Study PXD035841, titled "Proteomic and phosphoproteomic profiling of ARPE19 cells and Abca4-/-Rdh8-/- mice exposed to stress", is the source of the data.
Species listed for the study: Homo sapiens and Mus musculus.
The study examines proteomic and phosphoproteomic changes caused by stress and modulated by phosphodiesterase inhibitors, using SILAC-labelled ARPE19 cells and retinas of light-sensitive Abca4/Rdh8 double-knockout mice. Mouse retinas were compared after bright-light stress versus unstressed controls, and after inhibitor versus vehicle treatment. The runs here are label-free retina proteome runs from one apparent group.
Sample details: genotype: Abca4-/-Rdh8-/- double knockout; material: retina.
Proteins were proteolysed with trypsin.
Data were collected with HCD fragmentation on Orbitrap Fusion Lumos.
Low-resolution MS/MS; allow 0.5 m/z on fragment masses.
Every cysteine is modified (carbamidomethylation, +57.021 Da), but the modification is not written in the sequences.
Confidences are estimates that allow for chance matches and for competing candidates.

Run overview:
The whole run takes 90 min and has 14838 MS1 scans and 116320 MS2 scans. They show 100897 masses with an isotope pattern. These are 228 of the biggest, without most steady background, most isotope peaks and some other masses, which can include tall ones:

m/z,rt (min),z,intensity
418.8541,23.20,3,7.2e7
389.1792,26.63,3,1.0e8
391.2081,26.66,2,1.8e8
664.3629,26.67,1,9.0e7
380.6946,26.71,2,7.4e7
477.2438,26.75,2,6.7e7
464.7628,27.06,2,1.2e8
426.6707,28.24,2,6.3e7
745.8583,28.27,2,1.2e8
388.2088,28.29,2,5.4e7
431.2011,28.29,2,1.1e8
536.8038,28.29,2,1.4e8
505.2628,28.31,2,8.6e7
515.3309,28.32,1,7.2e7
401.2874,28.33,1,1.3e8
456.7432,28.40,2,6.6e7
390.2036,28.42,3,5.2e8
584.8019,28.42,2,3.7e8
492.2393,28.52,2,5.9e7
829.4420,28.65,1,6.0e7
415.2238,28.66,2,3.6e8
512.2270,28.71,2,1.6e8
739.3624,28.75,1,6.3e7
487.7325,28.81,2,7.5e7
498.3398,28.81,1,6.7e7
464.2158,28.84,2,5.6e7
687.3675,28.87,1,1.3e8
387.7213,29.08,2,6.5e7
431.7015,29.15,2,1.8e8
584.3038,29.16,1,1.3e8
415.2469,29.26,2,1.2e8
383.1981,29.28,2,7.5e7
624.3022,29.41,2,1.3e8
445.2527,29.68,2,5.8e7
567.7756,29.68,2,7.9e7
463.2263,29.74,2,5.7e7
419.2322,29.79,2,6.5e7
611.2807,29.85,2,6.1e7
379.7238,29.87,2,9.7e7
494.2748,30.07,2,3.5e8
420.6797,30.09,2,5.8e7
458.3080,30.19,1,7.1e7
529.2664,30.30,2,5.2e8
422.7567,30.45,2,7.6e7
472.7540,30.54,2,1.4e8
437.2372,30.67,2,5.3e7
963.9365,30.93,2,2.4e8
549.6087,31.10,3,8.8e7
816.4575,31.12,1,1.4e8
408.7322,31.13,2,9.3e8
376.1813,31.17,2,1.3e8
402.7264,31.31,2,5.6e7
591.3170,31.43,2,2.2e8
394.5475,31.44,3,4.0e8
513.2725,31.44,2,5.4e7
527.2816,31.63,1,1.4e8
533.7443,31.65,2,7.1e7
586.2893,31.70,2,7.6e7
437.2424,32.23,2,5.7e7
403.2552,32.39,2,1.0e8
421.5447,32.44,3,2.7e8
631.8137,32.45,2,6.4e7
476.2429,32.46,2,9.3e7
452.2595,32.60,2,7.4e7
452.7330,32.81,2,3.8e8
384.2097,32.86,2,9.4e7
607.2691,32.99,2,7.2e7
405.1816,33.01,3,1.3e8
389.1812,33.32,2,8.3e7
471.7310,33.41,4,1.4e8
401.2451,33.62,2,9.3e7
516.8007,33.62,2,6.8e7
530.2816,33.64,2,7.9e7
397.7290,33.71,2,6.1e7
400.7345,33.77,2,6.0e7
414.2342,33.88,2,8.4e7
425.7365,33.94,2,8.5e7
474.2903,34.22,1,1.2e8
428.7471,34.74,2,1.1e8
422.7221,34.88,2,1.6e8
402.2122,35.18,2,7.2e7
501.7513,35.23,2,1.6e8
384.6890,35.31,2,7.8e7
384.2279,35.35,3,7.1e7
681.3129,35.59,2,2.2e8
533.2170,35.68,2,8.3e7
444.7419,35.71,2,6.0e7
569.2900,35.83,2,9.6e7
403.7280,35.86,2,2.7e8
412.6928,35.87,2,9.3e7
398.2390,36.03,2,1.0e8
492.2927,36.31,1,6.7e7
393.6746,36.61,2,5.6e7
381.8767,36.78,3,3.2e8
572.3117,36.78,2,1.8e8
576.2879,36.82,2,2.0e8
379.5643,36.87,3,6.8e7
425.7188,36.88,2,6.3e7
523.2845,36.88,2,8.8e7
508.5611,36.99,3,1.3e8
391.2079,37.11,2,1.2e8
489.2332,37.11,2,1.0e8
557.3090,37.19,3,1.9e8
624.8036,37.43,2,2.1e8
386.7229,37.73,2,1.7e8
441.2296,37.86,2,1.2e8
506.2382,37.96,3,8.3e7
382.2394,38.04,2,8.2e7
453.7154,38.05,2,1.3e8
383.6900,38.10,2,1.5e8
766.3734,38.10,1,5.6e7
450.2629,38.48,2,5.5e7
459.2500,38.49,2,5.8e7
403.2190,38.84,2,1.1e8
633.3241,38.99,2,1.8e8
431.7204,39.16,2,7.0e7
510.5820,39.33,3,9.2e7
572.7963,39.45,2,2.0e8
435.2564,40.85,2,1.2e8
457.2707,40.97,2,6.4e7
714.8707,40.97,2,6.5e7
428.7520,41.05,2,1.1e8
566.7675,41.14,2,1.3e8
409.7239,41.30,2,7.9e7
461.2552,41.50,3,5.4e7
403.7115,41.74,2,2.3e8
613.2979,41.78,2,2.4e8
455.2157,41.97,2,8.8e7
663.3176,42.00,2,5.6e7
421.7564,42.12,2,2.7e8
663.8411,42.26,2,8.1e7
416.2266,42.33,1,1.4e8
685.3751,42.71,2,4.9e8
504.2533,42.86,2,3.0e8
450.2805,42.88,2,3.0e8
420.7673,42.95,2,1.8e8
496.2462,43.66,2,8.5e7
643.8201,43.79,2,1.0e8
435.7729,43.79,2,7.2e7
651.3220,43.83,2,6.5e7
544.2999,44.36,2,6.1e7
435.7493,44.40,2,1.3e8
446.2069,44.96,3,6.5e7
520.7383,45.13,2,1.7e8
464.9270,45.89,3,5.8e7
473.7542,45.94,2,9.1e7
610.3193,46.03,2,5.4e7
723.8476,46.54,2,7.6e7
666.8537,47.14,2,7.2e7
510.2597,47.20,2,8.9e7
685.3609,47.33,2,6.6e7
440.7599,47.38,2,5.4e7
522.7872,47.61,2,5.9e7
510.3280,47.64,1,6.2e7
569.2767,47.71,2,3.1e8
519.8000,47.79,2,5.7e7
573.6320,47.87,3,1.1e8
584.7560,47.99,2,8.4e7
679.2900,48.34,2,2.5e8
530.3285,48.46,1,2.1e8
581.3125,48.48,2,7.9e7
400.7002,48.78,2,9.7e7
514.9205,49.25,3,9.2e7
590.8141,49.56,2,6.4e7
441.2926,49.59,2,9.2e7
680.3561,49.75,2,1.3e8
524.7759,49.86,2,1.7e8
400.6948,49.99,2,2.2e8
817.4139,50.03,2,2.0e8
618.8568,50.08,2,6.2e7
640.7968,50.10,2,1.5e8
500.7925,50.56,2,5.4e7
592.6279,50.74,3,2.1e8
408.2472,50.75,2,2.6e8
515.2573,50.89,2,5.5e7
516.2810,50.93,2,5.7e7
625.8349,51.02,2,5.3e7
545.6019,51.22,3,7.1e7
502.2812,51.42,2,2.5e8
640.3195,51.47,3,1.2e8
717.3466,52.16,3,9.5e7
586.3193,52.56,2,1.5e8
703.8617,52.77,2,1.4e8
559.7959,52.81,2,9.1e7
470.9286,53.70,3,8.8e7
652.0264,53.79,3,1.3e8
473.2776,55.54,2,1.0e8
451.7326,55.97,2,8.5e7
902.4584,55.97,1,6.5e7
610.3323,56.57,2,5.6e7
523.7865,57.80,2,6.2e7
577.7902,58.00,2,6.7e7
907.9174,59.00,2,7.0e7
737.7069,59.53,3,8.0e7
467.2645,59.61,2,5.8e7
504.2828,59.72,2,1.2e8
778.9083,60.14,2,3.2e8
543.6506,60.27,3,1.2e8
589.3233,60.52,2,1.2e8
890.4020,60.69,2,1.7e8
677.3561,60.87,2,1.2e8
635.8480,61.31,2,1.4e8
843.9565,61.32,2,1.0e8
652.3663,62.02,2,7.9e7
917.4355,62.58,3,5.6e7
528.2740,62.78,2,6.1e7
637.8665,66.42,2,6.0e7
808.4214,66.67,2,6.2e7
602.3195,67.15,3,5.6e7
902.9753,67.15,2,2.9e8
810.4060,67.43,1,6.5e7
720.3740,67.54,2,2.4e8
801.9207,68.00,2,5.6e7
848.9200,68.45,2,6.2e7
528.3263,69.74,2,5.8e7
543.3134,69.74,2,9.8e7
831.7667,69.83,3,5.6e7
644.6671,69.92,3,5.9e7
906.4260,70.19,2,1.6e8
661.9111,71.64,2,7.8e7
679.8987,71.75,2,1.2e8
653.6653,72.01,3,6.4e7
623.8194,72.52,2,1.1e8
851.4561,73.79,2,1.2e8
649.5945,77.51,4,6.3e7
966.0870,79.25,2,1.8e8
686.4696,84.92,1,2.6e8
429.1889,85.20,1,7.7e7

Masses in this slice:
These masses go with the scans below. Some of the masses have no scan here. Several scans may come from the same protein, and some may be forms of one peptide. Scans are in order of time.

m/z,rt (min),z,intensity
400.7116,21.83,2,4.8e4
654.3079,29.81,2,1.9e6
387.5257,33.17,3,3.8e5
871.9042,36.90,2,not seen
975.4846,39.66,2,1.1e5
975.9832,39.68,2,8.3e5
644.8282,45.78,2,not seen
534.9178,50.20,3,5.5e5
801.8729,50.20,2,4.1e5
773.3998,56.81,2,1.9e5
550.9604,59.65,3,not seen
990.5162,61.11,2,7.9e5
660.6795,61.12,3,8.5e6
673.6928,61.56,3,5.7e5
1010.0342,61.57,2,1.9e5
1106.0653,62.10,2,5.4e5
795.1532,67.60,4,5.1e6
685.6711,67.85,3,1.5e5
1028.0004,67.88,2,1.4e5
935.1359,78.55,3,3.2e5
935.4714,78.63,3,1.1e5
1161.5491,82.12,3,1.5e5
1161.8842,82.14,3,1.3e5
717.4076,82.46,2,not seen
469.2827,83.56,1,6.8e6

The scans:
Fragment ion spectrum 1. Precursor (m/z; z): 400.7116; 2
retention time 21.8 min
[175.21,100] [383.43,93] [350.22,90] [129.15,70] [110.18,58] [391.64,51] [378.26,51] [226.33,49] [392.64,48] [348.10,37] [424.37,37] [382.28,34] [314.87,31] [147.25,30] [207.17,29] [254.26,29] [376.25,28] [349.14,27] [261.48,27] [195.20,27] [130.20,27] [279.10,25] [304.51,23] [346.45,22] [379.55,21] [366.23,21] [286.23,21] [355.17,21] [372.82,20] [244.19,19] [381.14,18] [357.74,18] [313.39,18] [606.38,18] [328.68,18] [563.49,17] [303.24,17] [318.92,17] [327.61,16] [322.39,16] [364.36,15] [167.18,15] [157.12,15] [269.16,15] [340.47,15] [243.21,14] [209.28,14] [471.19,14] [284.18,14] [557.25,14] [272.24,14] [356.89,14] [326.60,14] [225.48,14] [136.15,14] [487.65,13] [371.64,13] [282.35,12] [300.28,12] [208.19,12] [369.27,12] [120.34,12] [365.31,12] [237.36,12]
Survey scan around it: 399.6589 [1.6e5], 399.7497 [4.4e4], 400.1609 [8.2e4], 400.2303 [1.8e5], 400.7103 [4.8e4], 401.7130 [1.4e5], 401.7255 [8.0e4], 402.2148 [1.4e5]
Annotation:
147.25: y1 +K
129.15: y1-H2O
244.19: y2 or b2
557.25: y5 or b5
391.64: p-H2O²⁺
Sequences that fit: {"ENIEAPK": "low, 50%", "EEAGGIPK": "very low, 5%"}
Source protein: Myosin-binding protein H (MYBPH, Q13203, Homo sapiens), if the peptide is right

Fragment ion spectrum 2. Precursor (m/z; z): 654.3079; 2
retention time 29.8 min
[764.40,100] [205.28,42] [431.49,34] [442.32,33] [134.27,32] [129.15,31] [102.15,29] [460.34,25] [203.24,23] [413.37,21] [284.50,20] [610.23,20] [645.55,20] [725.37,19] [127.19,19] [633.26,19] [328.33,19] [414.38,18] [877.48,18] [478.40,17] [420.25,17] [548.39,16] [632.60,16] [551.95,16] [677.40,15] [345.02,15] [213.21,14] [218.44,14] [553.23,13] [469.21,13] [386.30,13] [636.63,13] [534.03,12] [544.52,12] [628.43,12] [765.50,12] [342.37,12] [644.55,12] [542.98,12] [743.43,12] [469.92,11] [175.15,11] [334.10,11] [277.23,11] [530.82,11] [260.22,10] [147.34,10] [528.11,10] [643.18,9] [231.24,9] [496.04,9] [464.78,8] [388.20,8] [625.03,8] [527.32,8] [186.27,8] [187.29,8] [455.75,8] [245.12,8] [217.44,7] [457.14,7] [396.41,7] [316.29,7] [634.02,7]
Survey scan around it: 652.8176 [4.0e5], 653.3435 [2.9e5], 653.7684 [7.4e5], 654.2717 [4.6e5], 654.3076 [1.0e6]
Annotation:
420.25: y4
548.39: y5 +Q
677.40: y6 +E
764.40: y7 +S
877.48: y8 +I
203.24: b2 +SD
260.22: b3 +G
129.15: y1-H2O
527.32: b5-NH3
743.43: b7-NH3
175.15: a2
645.55: p-H2O²⁺
765.50: y7 iso1
Sequences that fit: {"SDGK[+43.0058]ISEQSDAK": "fairly high, 90%"}
Source protein: ATP synthase F(1) complex subunit alpha, mitochondrial (Atp5f1a, Q03265)

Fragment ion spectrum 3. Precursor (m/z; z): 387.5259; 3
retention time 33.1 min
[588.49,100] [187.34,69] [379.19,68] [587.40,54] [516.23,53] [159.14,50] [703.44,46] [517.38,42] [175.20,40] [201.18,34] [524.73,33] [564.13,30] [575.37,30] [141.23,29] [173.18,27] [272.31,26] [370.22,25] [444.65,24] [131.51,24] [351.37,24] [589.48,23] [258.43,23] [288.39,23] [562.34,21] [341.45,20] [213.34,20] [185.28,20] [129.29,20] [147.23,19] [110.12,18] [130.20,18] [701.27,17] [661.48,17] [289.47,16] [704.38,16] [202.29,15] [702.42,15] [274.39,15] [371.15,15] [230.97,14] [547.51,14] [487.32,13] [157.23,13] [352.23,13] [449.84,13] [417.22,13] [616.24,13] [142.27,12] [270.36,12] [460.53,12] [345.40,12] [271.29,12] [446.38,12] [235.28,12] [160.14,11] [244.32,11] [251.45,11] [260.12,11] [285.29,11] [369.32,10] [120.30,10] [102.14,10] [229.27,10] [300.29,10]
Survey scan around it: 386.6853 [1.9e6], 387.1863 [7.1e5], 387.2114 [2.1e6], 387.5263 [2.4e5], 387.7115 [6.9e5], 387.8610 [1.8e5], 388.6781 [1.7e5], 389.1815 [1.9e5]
Annotation:
175.20: y1 +R
288.39: y2 +L
460.53: y4 +GD
272.31: b2 +DR
201.18: b3²⁺ +E
516.23: b4 +D
587.40: b5 +A
379.19: b7²⁺ +LG
270.36: y2-H2O
244.32: a2
Sequences that fit: {"DREDALGDLR selected as M+1": "fairly high, 90%"}
Source protein: Uncharacterized protein (1810009N02Rik, Q9D927)

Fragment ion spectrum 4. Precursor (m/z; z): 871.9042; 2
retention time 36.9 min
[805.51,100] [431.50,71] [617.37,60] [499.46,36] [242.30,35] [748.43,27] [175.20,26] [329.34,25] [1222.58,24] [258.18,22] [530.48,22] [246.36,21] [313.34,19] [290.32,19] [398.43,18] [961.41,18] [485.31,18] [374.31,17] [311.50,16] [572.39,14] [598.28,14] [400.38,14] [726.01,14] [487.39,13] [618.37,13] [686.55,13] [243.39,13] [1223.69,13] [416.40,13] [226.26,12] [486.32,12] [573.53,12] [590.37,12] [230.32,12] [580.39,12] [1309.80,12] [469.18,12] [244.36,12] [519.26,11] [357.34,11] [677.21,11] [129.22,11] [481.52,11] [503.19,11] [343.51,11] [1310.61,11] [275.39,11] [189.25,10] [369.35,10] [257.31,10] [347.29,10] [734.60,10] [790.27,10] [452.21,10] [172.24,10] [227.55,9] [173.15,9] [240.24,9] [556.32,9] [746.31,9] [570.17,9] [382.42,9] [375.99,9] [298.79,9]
Annotation:
189.25: y1 +R[+14.0157]
246.36: y2 +G
374.31: y3 +Q
431.50: y4 +G
530.48: y5 +V
617.37: y6 +S
748.43: y7 +M
805.51: y8 +G
961.41: y10 +GV
481.52: y10²⁺
1222.58: y13 +SSS
1309.80: y14 +S
347.29: b4
172.24: y1-NH3
357.34: y3-NH3
242.30: b3-H2O
329.34: b4-H2O
416.40: b5-H2O
503.19: b6-H2O
590.37: b7-H2O
580.39: a7
618.37: y6 iso1
1223.69: y13 iso1
1310.61: y14 iso1
Sequences that fit: {"ATSSSSSSSGVGMSVGQGR[+14.0157]": "fairly high, 90%"}
Source protein: Lamin-B2 (Lmnb2, P21619)

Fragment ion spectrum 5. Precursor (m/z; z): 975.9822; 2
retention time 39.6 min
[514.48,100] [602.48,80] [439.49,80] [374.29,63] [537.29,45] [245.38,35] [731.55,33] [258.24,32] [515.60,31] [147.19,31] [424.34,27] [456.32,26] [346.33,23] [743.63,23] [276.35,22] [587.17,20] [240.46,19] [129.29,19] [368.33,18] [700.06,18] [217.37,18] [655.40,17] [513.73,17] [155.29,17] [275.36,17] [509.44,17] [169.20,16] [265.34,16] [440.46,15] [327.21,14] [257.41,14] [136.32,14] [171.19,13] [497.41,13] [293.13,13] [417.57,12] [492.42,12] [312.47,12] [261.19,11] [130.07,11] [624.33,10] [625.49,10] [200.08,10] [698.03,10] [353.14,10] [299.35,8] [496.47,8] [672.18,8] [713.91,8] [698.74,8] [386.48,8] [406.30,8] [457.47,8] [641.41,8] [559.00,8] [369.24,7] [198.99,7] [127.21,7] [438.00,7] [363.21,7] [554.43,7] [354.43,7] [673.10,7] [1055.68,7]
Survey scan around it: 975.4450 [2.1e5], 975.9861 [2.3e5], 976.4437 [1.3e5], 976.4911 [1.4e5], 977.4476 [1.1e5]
Annotation:
147.19: y1 +K
275.36: y2 +Q
346.33: y3 +A
417.57: y4 +A
514.48: y5 +P
743.63: y7 +TQ
198.99: b2 +TP
353.14: b4 +GP
537.29: b6 +PS
624.33: b7 +S
129.29: y1-H2O
257.41: y2-H2O
258.24: y2-NH3
496.47: y5-H2O
497.41: y5-NH3
171.19: a2
509.44: a6
515.60: y5 iso1
Sequences that fit: {"TPGPPSSQGSPVDTQPAAQK selected as M+1": "fairly high, 90%"}
Source protein: Synaptojanin-1 (Synj1, Q8CHC4)

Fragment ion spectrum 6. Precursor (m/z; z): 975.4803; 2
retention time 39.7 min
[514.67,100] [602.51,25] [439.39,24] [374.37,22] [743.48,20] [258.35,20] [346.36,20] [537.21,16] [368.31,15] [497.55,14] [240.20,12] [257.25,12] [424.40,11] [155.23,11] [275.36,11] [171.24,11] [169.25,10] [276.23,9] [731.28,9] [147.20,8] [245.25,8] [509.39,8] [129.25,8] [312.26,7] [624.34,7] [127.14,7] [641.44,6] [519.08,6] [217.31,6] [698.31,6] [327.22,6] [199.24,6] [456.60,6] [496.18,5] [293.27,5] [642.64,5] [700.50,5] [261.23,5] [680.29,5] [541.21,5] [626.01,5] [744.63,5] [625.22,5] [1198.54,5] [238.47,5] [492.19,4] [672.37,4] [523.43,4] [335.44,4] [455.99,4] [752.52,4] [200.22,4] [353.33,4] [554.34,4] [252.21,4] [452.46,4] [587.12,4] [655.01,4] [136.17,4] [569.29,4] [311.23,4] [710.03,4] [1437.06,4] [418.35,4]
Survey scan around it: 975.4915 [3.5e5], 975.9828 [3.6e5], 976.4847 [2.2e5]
Annotation:
147.20: y1 +K
275.36: y2 +Q
346.36: y3 +A
514.67: y5 +PA
743.48: y7 +TQ
1198.54: y12
199.24: b2 +TP
353.33: b4 +GP
537.21: b6 +PS
752.52: b8 +SQ
129.25: y1-H2O
257.25: y2-H2O
258.35: y2-NH3
335.44: b4-H2O
171.24: a2
509.39: a6
744.63: y7 iso1
Sequences that fit: {"TPGPPSSQGSPVDTQPAAQK": "high, 99%"}
Source protein: Synaptojanin-1 (Synj1, Q8CHC4)

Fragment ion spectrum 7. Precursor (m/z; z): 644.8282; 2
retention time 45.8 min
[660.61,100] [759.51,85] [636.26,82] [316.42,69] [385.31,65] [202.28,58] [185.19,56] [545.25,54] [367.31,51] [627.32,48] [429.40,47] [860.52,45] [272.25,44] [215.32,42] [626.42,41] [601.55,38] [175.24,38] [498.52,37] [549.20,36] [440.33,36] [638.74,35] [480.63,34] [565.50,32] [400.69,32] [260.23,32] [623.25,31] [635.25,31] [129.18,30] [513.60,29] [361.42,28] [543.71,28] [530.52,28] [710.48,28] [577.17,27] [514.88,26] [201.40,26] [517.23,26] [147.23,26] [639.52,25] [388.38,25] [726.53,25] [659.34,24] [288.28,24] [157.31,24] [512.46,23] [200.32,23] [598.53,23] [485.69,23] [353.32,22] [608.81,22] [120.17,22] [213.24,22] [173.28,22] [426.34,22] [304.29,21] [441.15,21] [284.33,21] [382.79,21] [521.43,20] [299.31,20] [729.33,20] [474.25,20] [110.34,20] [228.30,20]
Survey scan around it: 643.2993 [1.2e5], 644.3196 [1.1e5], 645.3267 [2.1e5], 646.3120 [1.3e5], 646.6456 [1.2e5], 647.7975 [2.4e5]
Annotation:
175.24: y1 +R
304.29: y2 +E
545.25: y4 +QL
660.61: y5 +D
759.51: y6 +V
860.52: y7 +T
601.55: y10²⁺ +NNL
202.28: b2 +SN
316.42: b3 +N
429.40: b4 +L
530.52: b5 +T
157.31: y1-H2O
185.19: b2-NH3
299.31: b3-NH3
512.46: b5-H2O
726.53: b7-H2O
288.28: a3
636.26: p-H2O²⁺
Sequences that fit: {"SNNLTVDQLER": "high, 99%"}
Source protein: ATPase family, AAA domain containing 2B (Atad2b, E9Q166)

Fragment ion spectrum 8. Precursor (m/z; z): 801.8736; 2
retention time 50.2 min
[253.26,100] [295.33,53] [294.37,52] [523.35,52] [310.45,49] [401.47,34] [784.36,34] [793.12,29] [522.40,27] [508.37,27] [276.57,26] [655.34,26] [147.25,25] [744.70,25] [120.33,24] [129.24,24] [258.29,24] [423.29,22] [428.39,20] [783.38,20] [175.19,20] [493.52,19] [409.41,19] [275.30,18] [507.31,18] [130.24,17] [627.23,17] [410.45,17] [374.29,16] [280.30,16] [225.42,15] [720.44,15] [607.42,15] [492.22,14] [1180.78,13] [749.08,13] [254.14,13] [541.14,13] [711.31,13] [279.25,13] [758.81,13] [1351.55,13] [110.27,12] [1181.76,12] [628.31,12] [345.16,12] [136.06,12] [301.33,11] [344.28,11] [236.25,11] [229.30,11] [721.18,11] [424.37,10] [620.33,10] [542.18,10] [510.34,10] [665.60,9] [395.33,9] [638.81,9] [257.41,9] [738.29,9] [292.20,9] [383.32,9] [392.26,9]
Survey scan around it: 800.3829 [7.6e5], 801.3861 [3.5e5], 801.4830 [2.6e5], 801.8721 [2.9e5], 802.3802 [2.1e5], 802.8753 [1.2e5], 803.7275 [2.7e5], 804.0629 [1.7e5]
Annotation:
147.25: y1 +K
275.30: y2 +Q
493.52: y4 +AF
720.44: y6 +LN
1180.78: y10
744.70: y13²⁺ +HGL
253.26: b2 +DH
423.29: b4 +GL
510.34: b5 +S
129.24: y1-H2O
258.29: y2-NH3
292.20: b3-H2O
395.33: a4
607.42: y5 or b6-H2O
793.12: p-H2O²⁺
110.27: imm(H)
120.33: imm(F)
1181.76: y10 iso1
Sequences that fit: {"DHGLSDEELNAFQK": "high, 99%"}
Source protein: Mitochondrial Rho GTPase 2 (Rhot2, Q8JZN7)

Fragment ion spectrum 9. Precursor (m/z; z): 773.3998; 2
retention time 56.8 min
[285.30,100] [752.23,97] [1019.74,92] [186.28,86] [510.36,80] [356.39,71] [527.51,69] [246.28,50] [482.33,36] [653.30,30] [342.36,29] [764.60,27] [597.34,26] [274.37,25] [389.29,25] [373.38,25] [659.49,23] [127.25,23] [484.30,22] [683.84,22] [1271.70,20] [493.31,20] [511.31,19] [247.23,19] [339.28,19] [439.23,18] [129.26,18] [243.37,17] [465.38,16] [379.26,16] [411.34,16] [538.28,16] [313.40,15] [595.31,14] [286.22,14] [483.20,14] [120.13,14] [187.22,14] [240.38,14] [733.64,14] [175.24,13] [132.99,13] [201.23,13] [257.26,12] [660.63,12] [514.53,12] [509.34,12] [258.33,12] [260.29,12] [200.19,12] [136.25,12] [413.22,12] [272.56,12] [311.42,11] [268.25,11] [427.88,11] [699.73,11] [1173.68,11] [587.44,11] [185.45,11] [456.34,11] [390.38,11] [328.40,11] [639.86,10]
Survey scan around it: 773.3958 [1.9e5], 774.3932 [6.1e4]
Annotation:
538.28: y4
653.30: y5 +D
752.23: y6 +V
1019.74: y9 +PGL
186.28: b2 +AN
285.30: b3 +V
356.39: b4 +A
527.51: b5 +K[+43.0058]
129.26: y1-H2O
1173.68: y10-NH3
268.25: b3-NH3
339.28: b4-NH3
509.34: b5-H2O
257.26: a3
328.40: a4
510.36: y9²⁺ or b5-NH3
764.60: p-H2O²⁺
120.13: imm(F)
Sequences that fit: {"ANVAK[+43.0058]PGLVDDFEK": "fairly high, 90%"}
Source protein: ATP synthase peripheral stalk subunit d, mitochondrial (Atp5pd, Q9DCX2)

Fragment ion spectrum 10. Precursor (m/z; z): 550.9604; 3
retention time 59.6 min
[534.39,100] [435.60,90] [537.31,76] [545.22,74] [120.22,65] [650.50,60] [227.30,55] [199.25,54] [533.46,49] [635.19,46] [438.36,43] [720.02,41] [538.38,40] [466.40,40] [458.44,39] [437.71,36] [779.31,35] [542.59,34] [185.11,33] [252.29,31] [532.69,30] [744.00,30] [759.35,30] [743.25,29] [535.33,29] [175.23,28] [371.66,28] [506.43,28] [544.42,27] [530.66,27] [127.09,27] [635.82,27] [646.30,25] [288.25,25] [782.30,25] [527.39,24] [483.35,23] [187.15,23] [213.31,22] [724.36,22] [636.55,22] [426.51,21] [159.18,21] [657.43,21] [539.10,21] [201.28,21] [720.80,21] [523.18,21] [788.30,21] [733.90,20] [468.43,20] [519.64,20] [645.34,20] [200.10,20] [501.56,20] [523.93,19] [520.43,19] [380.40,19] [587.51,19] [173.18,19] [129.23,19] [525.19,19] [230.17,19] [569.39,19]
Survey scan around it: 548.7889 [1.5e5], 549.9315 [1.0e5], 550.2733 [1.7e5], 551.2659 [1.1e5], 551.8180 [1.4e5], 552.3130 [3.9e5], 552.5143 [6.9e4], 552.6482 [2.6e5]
Annotation:
175.23: y1 +R
466.40: y3 +QY
537.31: y4 +A
650.50: y5 +L
779.31: y6 +E
532.69: y8²⁺ +K[+43.0058]L
759.35: b7
380.40: b7²⁺
501.56: b9²⁺ +LE
657.43: b12²⁺ +LAQ
545.22: p-H2O³⁺
Sequences that fit: {"QVAGTMK[+43.0058]LELAQYR": "fairly high, 85%"}
Source protein: ATP synthase F(1) complex subunit alpha, mitochondrial (Atp5f1a, Q03265)

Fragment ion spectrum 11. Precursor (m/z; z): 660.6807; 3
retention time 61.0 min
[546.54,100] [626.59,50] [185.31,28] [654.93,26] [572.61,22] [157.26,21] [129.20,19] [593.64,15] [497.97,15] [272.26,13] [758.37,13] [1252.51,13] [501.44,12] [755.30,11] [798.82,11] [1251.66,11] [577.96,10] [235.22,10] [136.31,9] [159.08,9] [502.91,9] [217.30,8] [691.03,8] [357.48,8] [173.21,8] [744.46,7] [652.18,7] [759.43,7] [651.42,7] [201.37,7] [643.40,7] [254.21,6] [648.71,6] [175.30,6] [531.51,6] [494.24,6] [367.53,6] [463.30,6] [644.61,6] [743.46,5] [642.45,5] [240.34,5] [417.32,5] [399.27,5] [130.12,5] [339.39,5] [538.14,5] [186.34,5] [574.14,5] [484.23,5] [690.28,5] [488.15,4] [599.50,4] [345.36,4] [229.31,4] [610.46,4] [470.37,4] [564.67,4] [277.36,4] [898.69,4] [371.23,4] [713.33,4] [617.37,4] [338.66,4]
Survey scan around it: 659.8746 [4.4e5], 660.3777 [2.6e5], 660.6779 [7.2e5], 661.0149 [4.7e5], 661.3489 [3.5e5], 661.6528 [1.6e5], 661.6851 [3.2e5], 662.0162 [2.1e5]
Annotation:
175.30: y1 +R
501.44: y3 +YY
572.61: y4 +A
758.37: y5 +W
577.96: y9²⁺
1251.66: y10 +P
626.59: y10²⁺
755.30: y12²⁺ +EK
798.82: y13²⁺ +S
898.69: y15²⁺ +SL
185.31: b2 +LA
272.26: b3 +S
497.97: b10²⁺
593.64: y15-H2O³⁺
254.21: b3-H2O
157.26: a2 or y1-H2O
654.93: p-H2O³⁺
136.31: imm(Y)
159.08: imm(W)
759.43: y5 iso1
Sequences that fit: {"LASLSEKPPAIDWAYYR": "high, 99%"}
Source protein: ATP synthase peripheral stalk subunit d, mitochondrial (Atp5pd, Q9DCX2)

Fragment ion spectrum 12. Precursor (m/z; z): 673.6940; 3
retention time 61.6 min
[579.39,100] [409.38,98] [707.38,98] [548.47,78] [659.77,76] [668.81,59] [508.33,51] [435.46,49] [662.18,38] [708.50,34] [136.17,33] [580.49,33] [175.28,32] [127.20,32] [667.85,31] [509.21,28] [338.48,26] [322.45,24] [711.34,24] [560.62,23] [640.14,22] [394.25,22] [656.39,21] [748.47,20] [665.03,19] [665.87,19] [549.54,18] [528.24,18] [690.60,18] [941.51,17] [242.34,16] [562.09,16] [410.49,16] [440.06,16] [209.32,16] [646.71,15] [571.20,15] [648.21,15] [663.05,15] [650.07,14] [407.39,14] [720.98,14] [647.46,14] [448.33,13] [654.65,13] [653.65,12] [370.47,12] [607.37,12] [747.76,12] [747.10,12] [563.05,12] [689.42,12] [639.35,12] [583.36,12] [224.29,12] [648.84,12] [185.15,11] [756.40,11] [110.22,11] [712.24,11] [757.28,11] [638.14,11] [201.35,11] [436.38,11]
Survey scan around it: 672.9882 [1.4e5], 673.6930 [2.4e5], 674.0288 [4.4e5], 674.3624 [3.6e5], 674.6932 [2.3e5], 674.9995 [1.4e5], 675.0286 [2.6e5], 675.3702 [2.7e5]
Annotation:
175.28: y1 +R
338.48: y2 +Y
409.38: y3 +A
508.33: y4 +V
579.39: y5 +A
707.38: y6 +Q
440.06: y7²⁺ +K[+43.0058]
209.32: b2 +HA
322.45: b3 +L
435.46: b4 +I
548.47: b5 +I
528.24: b9²⁺
720.98: b12²⁺ +SK[+43.0058]Q
756.40: b13²⁺ +A
689.42: y6-H2O
941.51: b8 or y16²⁺
667.85: p-H2O³⁺
110.22: imm(H)
136.17: imm(Y)
410.49: y3 iso1
436.38: b4 iso1
549.54: b5 iso1
580.49: y5 iso1
708.50: y6 iso1
Sequences that fit: {"HALIIYDDLSK[+43.0058]QAVAYR": "fairly high, 90%"}
Source protein: ATP synthase F(1) complex subunit alpha, mitochondrial (Atp5f1a, Q03265)

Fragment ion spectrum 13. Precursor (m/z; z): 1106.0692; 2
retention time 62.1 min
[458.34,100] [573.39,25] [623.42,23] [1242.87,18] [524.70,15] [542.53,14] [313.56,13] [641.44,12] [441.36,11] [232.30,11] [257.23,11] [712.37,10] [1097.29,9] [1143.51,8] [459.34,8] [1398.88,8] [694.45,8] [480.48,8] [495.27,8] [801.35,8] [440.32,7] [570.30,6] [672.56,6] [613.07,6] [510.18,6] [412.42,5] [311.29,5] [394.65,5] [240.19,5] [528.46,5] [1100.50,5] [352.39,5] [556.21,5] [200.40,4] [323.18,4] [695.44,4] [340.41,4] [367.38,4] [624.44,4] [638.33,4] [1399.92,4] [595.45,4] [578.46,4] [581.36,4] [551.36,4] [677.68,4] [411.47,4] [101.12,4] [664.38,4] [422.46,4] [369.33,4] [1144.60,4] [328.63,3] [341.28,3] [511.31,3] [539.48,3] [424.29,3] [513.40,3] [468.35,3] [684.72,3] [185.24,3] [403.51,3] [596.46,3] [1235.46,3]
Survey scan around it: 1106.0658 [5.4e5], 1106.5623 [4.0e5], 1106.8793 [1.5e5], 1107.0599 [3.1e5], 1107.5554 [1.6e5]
Annotation:
232.30: y2 +GR
458.34: y4 +PE
573.39: y5 +D
672.56: y6 +V
801.35: y7 +E
1143.51: y10 +NID
1242.87: y11 +V
1398.88: y13 +GV
185.24: b2 +LA
313.56: b3 +Q
441.36: b4 +Q
542.53: b5 +T
641.44: b6 +V
712.37: b7 +A
440.32: y4-H2O
424.29: b4-NH3
623.42: b6-H2O
694.45: b7-H2O
1097.29: p-H2O²⁺
459.34: y4 iso1
1144.60: y10 iso1
1399.92: y13 iso1
Sequences that fit: {"LAQQTVATGVVNIDEVDPEGR": "high, 99%"}
Source protein: Lamin-B2 (Lmnb2, P21619)

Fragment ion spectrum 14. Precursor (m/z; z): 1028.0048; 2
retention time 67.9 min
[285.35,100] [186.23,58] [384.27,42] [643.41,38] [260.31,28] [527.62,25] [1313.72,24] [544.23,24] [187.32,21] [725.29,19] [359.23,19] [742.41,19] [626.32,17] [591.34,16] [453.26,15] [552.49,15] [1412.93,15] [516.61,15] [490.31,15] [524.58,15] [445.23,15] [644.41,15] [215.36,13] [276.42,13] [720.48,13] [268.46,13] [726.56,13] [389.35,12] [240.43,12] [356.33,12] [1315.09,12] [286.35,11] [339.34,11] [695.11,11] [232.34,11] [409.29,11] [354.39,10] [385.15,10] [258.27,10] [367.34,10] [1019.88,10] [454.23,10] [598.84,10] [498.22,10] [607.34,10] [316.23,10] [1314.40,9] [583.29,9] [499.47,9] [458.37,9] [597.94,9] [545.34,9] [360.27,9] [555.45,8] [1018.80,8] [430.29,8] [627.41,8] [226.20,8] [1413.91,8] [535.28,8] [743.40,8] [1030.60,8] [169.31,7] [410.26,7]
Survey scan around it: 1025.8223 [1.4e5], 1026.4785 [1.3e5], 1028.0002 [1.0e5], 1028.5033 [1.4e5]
Annotation:
276.42: y2 +EK
389.35: y3 +I
490.31: y4 +T
591.34: y5 +T
720.48: y6 +E
1313.72: y11
1412.93: y12 +V
186.23: b2 +AN
285.35: b3 +V
384.27: b4 +V
544.23: b5 +C
643.41: b6 +V
742.41: b7 +V
258.27: y2-H2O
169.31: b2-NH3
367.34: b4-NH3
626.32: b6-NH3
725.29: b7-NH3
356.33: a4
385.15: b4 iso1
545.34: b5 iso1
627.41: b6-NH3 iso1
644.41: b6 iso1
743.40: b7 iso1
1413.91: y12 iso1
Sequences that fit: {"ANVVCVVYDVSEETTIEK": "high, 99%"}
Source protein: Mitochondrial Rho GTPase 2 (Rhot2, Q8JZN7)

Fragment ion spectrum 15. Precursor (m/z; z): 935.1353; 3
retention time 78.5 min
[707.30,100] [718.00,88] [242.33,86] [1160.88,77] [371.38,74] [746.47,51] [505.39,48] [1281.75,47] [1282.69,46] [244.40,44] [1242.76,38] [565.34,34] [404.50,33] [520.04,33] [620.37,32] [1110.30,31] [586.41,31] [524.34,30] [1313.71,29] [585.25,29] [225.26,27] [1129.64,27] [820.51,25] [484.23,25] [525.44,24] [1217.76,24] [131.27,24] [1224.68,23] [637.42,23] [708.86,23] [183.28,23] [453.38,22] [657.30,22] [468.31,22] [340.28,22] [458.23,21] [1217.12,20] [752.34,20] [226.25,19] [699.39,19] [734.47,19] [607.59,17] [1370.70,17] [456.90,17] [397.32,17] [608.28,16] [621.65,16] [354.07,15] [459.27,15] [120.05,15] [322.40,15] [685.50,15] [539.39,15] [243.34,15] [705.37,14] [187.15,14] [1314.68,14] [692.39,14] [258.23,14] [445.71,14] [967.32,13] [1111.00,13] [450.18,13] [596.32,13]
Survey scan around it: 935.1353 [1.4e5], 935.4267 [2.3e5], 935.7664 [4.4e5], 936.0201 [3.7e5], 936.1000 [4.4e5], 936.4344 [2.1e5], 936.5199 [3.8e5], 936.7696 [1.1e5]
Annotation:
458.23: y4
586.41: y5 +Q
699.39: y6 +L
1110.30: y20²⁺
1160.88: y21²⁺ +T
1281.75: y23²⁺ +EL
242.33: b2 +LQ
484.23: b4 +EL
225.26: b2-NH3
371.38: y3 or b3
1217.12: y22²⁺ or b22²⁺
120.05: imm(F)
Sequences that fit: {"LQELTGSEGQVFMENVTQLLQSSHK": "fairly high, 90%"}
Source protein: Anamorsin (Ciapin1, Q8WTY4)

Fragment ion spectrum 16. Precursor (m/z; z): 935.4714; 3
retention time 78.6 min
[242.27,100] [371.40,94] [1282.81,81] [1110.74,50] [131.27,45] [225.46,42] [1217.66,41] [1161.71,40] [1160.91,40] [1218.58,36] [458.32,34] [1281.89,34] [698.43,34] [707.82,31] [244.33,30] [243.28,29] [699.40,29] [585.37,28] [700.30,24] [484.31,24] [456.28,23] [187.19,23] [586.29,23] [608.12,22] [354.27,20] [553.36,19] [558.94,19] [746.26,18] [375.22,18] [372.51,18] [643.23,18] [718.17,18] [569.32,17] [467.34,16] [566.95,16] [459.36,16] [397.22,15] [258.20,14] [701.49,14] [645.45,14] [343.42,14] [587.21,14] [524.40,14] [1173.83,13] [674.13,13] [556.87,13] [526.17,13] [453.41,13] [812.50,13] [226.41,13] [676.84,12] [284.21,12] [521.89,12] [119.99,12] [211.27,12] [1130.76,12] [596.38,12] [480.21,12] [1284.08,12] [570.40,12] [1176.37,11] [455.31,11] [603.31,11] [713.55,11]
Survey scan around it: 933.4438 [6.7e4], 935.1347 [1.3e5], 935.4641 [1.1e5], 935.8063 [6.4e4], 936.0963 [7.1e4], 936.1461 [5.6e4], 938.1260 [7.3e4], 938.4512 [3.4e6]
Annotation:
284.21: y2 +HK
458.32: y4 +SS
699.40: y6 +LQ
812.50: y7 +L
1160.91: y21²⁺
1281.89: y23²⁺ +EL
242.27: b2 +LQ
484.31: b4 +EL
585.37: b5 +T
645.45: b12²⁺
1173.83: b21²⁺
569.32: y5-NH3
467.34: b4-NH3
354.27: b3-NH3 or y3-NH3
371.40: y3 or b3
Sequences that fit: {"LQELTGSEGQVFMENVTQLLQSSHK selected as M+1": "low, 45%", "LQELTGSEGQVFMEN[+0.9840]VTQLLQSSHK": "very low, 20%", "LQELTGSEGQVFMENVTQ[+0.9840]LLQSSHK": "very low, 15%", "LQELTGSEGQ[+0.9840]VFMENVTQLLQSSHK": "very low, 5%"}
Source protein: Anamorsin (Ciapin1, Q8WTY4)

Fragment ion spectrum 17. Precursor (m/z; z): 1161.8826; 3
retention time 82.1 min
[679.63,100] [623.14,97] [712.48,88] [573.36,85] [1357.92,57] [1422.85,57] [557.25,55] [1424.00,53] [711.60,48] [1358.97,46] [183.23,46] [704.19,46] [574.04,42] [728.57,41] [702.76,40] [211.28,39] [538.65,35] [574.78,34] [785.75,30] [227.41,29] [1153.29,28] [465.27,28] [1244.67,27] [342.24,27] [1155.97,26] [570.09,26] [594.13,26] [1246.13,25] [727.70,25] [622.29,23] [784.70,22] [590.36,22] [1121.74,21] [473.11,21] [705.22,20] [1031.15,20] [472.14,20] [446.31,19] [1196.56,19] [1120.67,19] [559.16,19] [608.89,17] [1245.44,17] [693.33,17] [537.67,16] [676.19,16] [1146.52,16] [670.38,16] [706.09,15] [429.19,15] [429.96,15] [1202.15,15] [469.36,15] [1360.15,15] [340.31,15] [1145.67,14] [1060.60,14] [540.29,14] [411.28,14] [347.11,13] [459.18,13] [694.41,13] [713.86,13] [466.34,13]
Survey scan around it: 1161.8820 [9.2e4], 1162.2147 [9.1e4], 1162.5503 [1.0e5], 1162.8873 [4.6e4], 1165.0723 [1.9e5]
Annotation:
465.27: y4
594.13: y5 +E
693.33: y6 +V
1196.56: y10
1422.85: y12 +PE
785.75: y13²⁺ +F
1145.67: b11
573.36: b11²⁺
1244.67: b12 +V
623.14: b12²⁺
1357.92: b13 +L
679.63: b13²⁺
784.70: b15²⁺ +PI
1031.15: b19²⁺
1155.97: p-H2O³⁺
1358.97: b13 iso1
1424.00: y12 iso1
Sequences that fit: {"SDLRPGSTMEAVLPIMSQFPEIETCVECSAK selected as M+1": "fairly high, 85%"}
Source protein: Mitochondrial Rho GTPase 2 (Rhot2, Q8JZN7)

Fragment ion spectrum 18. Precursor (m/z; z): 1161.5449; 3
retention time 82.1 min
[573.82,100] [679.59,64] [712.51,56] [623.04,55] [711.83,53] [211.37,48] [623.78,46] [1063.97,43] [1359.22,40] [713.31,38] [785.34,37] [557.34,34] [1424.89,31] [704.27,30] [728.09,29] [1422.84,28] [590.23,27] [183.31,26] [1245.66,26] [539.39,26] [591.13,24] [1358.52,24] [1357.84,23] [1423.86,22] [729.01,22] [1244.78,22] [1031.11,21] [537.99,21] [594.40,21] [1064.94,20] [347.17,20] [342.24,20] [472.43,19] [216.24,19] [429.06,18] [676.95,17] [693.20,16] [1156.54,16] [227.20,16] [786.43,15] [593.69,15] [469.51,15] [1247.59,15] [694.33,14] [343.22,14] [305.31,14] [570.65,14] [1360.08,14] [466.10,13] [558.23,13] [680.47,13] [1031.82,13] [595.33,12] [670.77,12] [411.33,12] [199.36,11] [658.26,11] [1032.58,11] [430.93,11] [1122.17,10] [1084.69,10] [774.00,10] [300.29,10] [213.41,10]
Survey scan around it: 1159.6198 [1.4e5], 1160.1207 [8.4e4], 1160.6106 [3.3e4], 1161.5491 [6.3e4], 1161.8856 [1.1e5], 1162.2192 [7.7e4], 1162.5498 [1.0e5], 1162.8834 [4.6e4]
Annotation:
305.31: y3 +SAK
594.40: y5 +EC
1422.84: y12
711.83: y12²⁺
785.34: y13²⁺ +F
1063.97: y18²⁺
472.43: b4
537.99: b10²⁺
1244.78: b12 +AV
623.04: b12²⁺
1357.84: b13 +L
679.59: b13²⁺
728.09: b14²⁺ +P
1031.11: b19²⁺
1423.86: y12 iso1
Sequences that fit: {"SDLRPGSTMEAVLPIMSQFPEIETCVECSAK": "fairly high, 90%"}
Source protein: Mitochondrial Rho GTPase 2 (Rhot2, Q8JZN7)

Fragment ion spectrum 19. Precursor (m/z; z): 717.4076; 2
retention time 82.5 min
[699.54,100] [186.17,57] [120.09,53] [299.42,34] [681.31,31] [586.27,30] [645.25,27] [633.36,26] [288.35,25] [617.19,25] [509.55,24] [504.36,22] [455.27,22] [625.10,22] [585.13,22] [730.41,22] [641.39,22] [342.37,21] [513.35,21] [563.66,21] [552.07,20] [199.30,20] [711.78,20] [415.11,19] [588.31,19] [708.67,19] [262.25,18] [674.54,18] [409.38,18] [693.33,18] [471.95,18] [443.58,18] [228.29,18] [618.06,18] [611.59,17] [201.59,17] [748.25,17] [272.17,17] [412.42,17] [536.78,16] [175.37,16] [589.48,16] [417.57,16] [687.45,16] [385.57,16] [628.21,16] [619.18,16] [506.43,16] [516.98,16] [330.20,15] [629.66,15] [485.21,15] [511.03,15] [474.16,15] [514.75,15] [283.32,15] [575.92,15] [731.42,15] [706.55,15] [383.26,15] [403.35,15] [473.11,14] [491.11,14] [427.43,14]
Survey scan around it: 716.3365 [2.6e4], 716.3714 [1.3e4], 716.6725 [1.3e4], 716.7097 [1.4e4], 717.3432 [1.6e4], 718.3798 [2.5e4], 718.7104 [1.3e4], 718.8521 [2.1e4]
Annotation:
175.37: y1 +R
288.35: y2 +L
403.35: y3 +D
504.36: y4 +T
730.41: y6 +IL
625.10: y10²⁺
186.17: b2 +GQ
299.42: b3 +L
412.42: b4 +L
687.45: b6-NH3
513.35: a5
708.67: p-H2O²⁺
Sequences that fit: {"GQLLEYILTDLR": "high, 99%"}
Source protein: MAM domain-containing glycosylphosphatidylinositol anchor protein 1 (Mdga1, Q0PMG2)

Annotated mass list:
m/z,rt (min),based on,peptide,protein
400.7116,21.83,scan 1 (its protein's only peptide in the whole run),ENIEAPK (uncertain),"MYBPH, if the peptide is right (rests on one peptide)"
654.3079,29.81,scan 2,SDGK[+43.0058]ISEQSDAK,Atp5f1a
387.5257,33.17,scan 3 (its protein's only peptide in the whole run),DREDALGDLR selected as M+1,Uncharacterized protein (Q9D927) (rests on one peptide)
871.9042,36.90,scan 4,ATSSSSSSSGVGMSVGQGR[+14.0157],Lmnb2
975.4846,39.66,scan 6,TPGPPSSQGSPVDTQPAAQK,Synj1
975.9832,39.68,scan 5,TPGPPSSQGSPVDTQPAAQK selected as M+1,Synj1
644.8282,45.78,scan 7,SNNLTVDQLER,Atad2b
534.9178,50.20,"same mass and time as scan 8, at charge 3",DHGLSDEELNAFQK,Rhot2
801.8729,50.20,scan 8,DHGLSDEELNAFQK,Rhot2
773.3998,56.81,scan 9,ANVAK[+43.0058]PGLVDDFEK,Atp5pd
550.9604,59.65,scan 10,QVAGTMK[+43.0058]LELAQYR,Atp5f1a
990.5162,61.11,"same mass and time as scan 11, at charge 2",LASLSEKPPAIDWAYYR,Atp5pd
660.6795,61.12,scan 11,LASLSEKPPAIDWAYYR,Atp5pd
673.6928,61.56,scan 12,HALIIYDDLSK[+43.0058]QAVAYR,Atp5f1a
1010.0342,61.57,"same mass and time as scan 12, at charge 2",HALIIYDDLSK[+43.0058]QAVAYR,Atp5f1a
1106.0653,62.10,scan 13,LAQQTVATGVVNIDEVDPEGR,Lmnb2
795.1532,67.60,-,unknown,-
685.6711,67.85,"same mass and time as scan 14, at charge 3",ANVVCVVYDVSEETTIEK,Rhot2
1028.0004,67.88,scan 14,ANVVCVVYDVSEETTIEK,Rhot2
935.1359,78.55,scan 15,LQELTGSEGQVFMENVTQLLQSSHK,Ciapin1
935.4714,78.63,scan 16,LQELTGSEGQVFMENVTQLLQSSHK selected as M+1 (modification uncertain),Ciapin1
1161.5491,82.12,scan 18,SDLRPGSTMEAVLPIMSQFPEIETCVECSAK,Rhot2
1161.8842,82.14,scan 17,SDLRPGSTMEAVLPIMSQFPEIETCVECSAK selected as M+1,Rhot2
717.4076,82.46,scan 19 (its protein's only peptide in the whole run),GQLLEYILTDLR,Mdga1 (rests on one peptide)
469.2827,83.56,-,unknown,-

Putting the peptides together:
- Scans 2, 10 and 12: 3 peptides of ATP synthase F(1) complex subunit alpha, mitochondrial (Atp5f1a, Q03265). These scans cover residues 306-322, 428-441 and 528-539 of its 553 residues.
- Scans 4 and 13: 2 peptides of Lamin-B2 (Lmnb2, P21619). These scans cover residues 395-413 and 440-460 of its 596 residues.
- Scans 8, 14, 17 and 18: 3 peptides of Mitochondrial Rho GTPase 2 (Rhot2, Q8JZN7). These scans cover residues 75-92, 120-150 and 201-214 of its 620 residues.
- Scans 9 and 11: 2 peptides of ATP synthase peripheral stalk subunit d, mitochondrial (Atp5pd, Q9DCX2). These scans cover residues 42-72 of its 161 residues.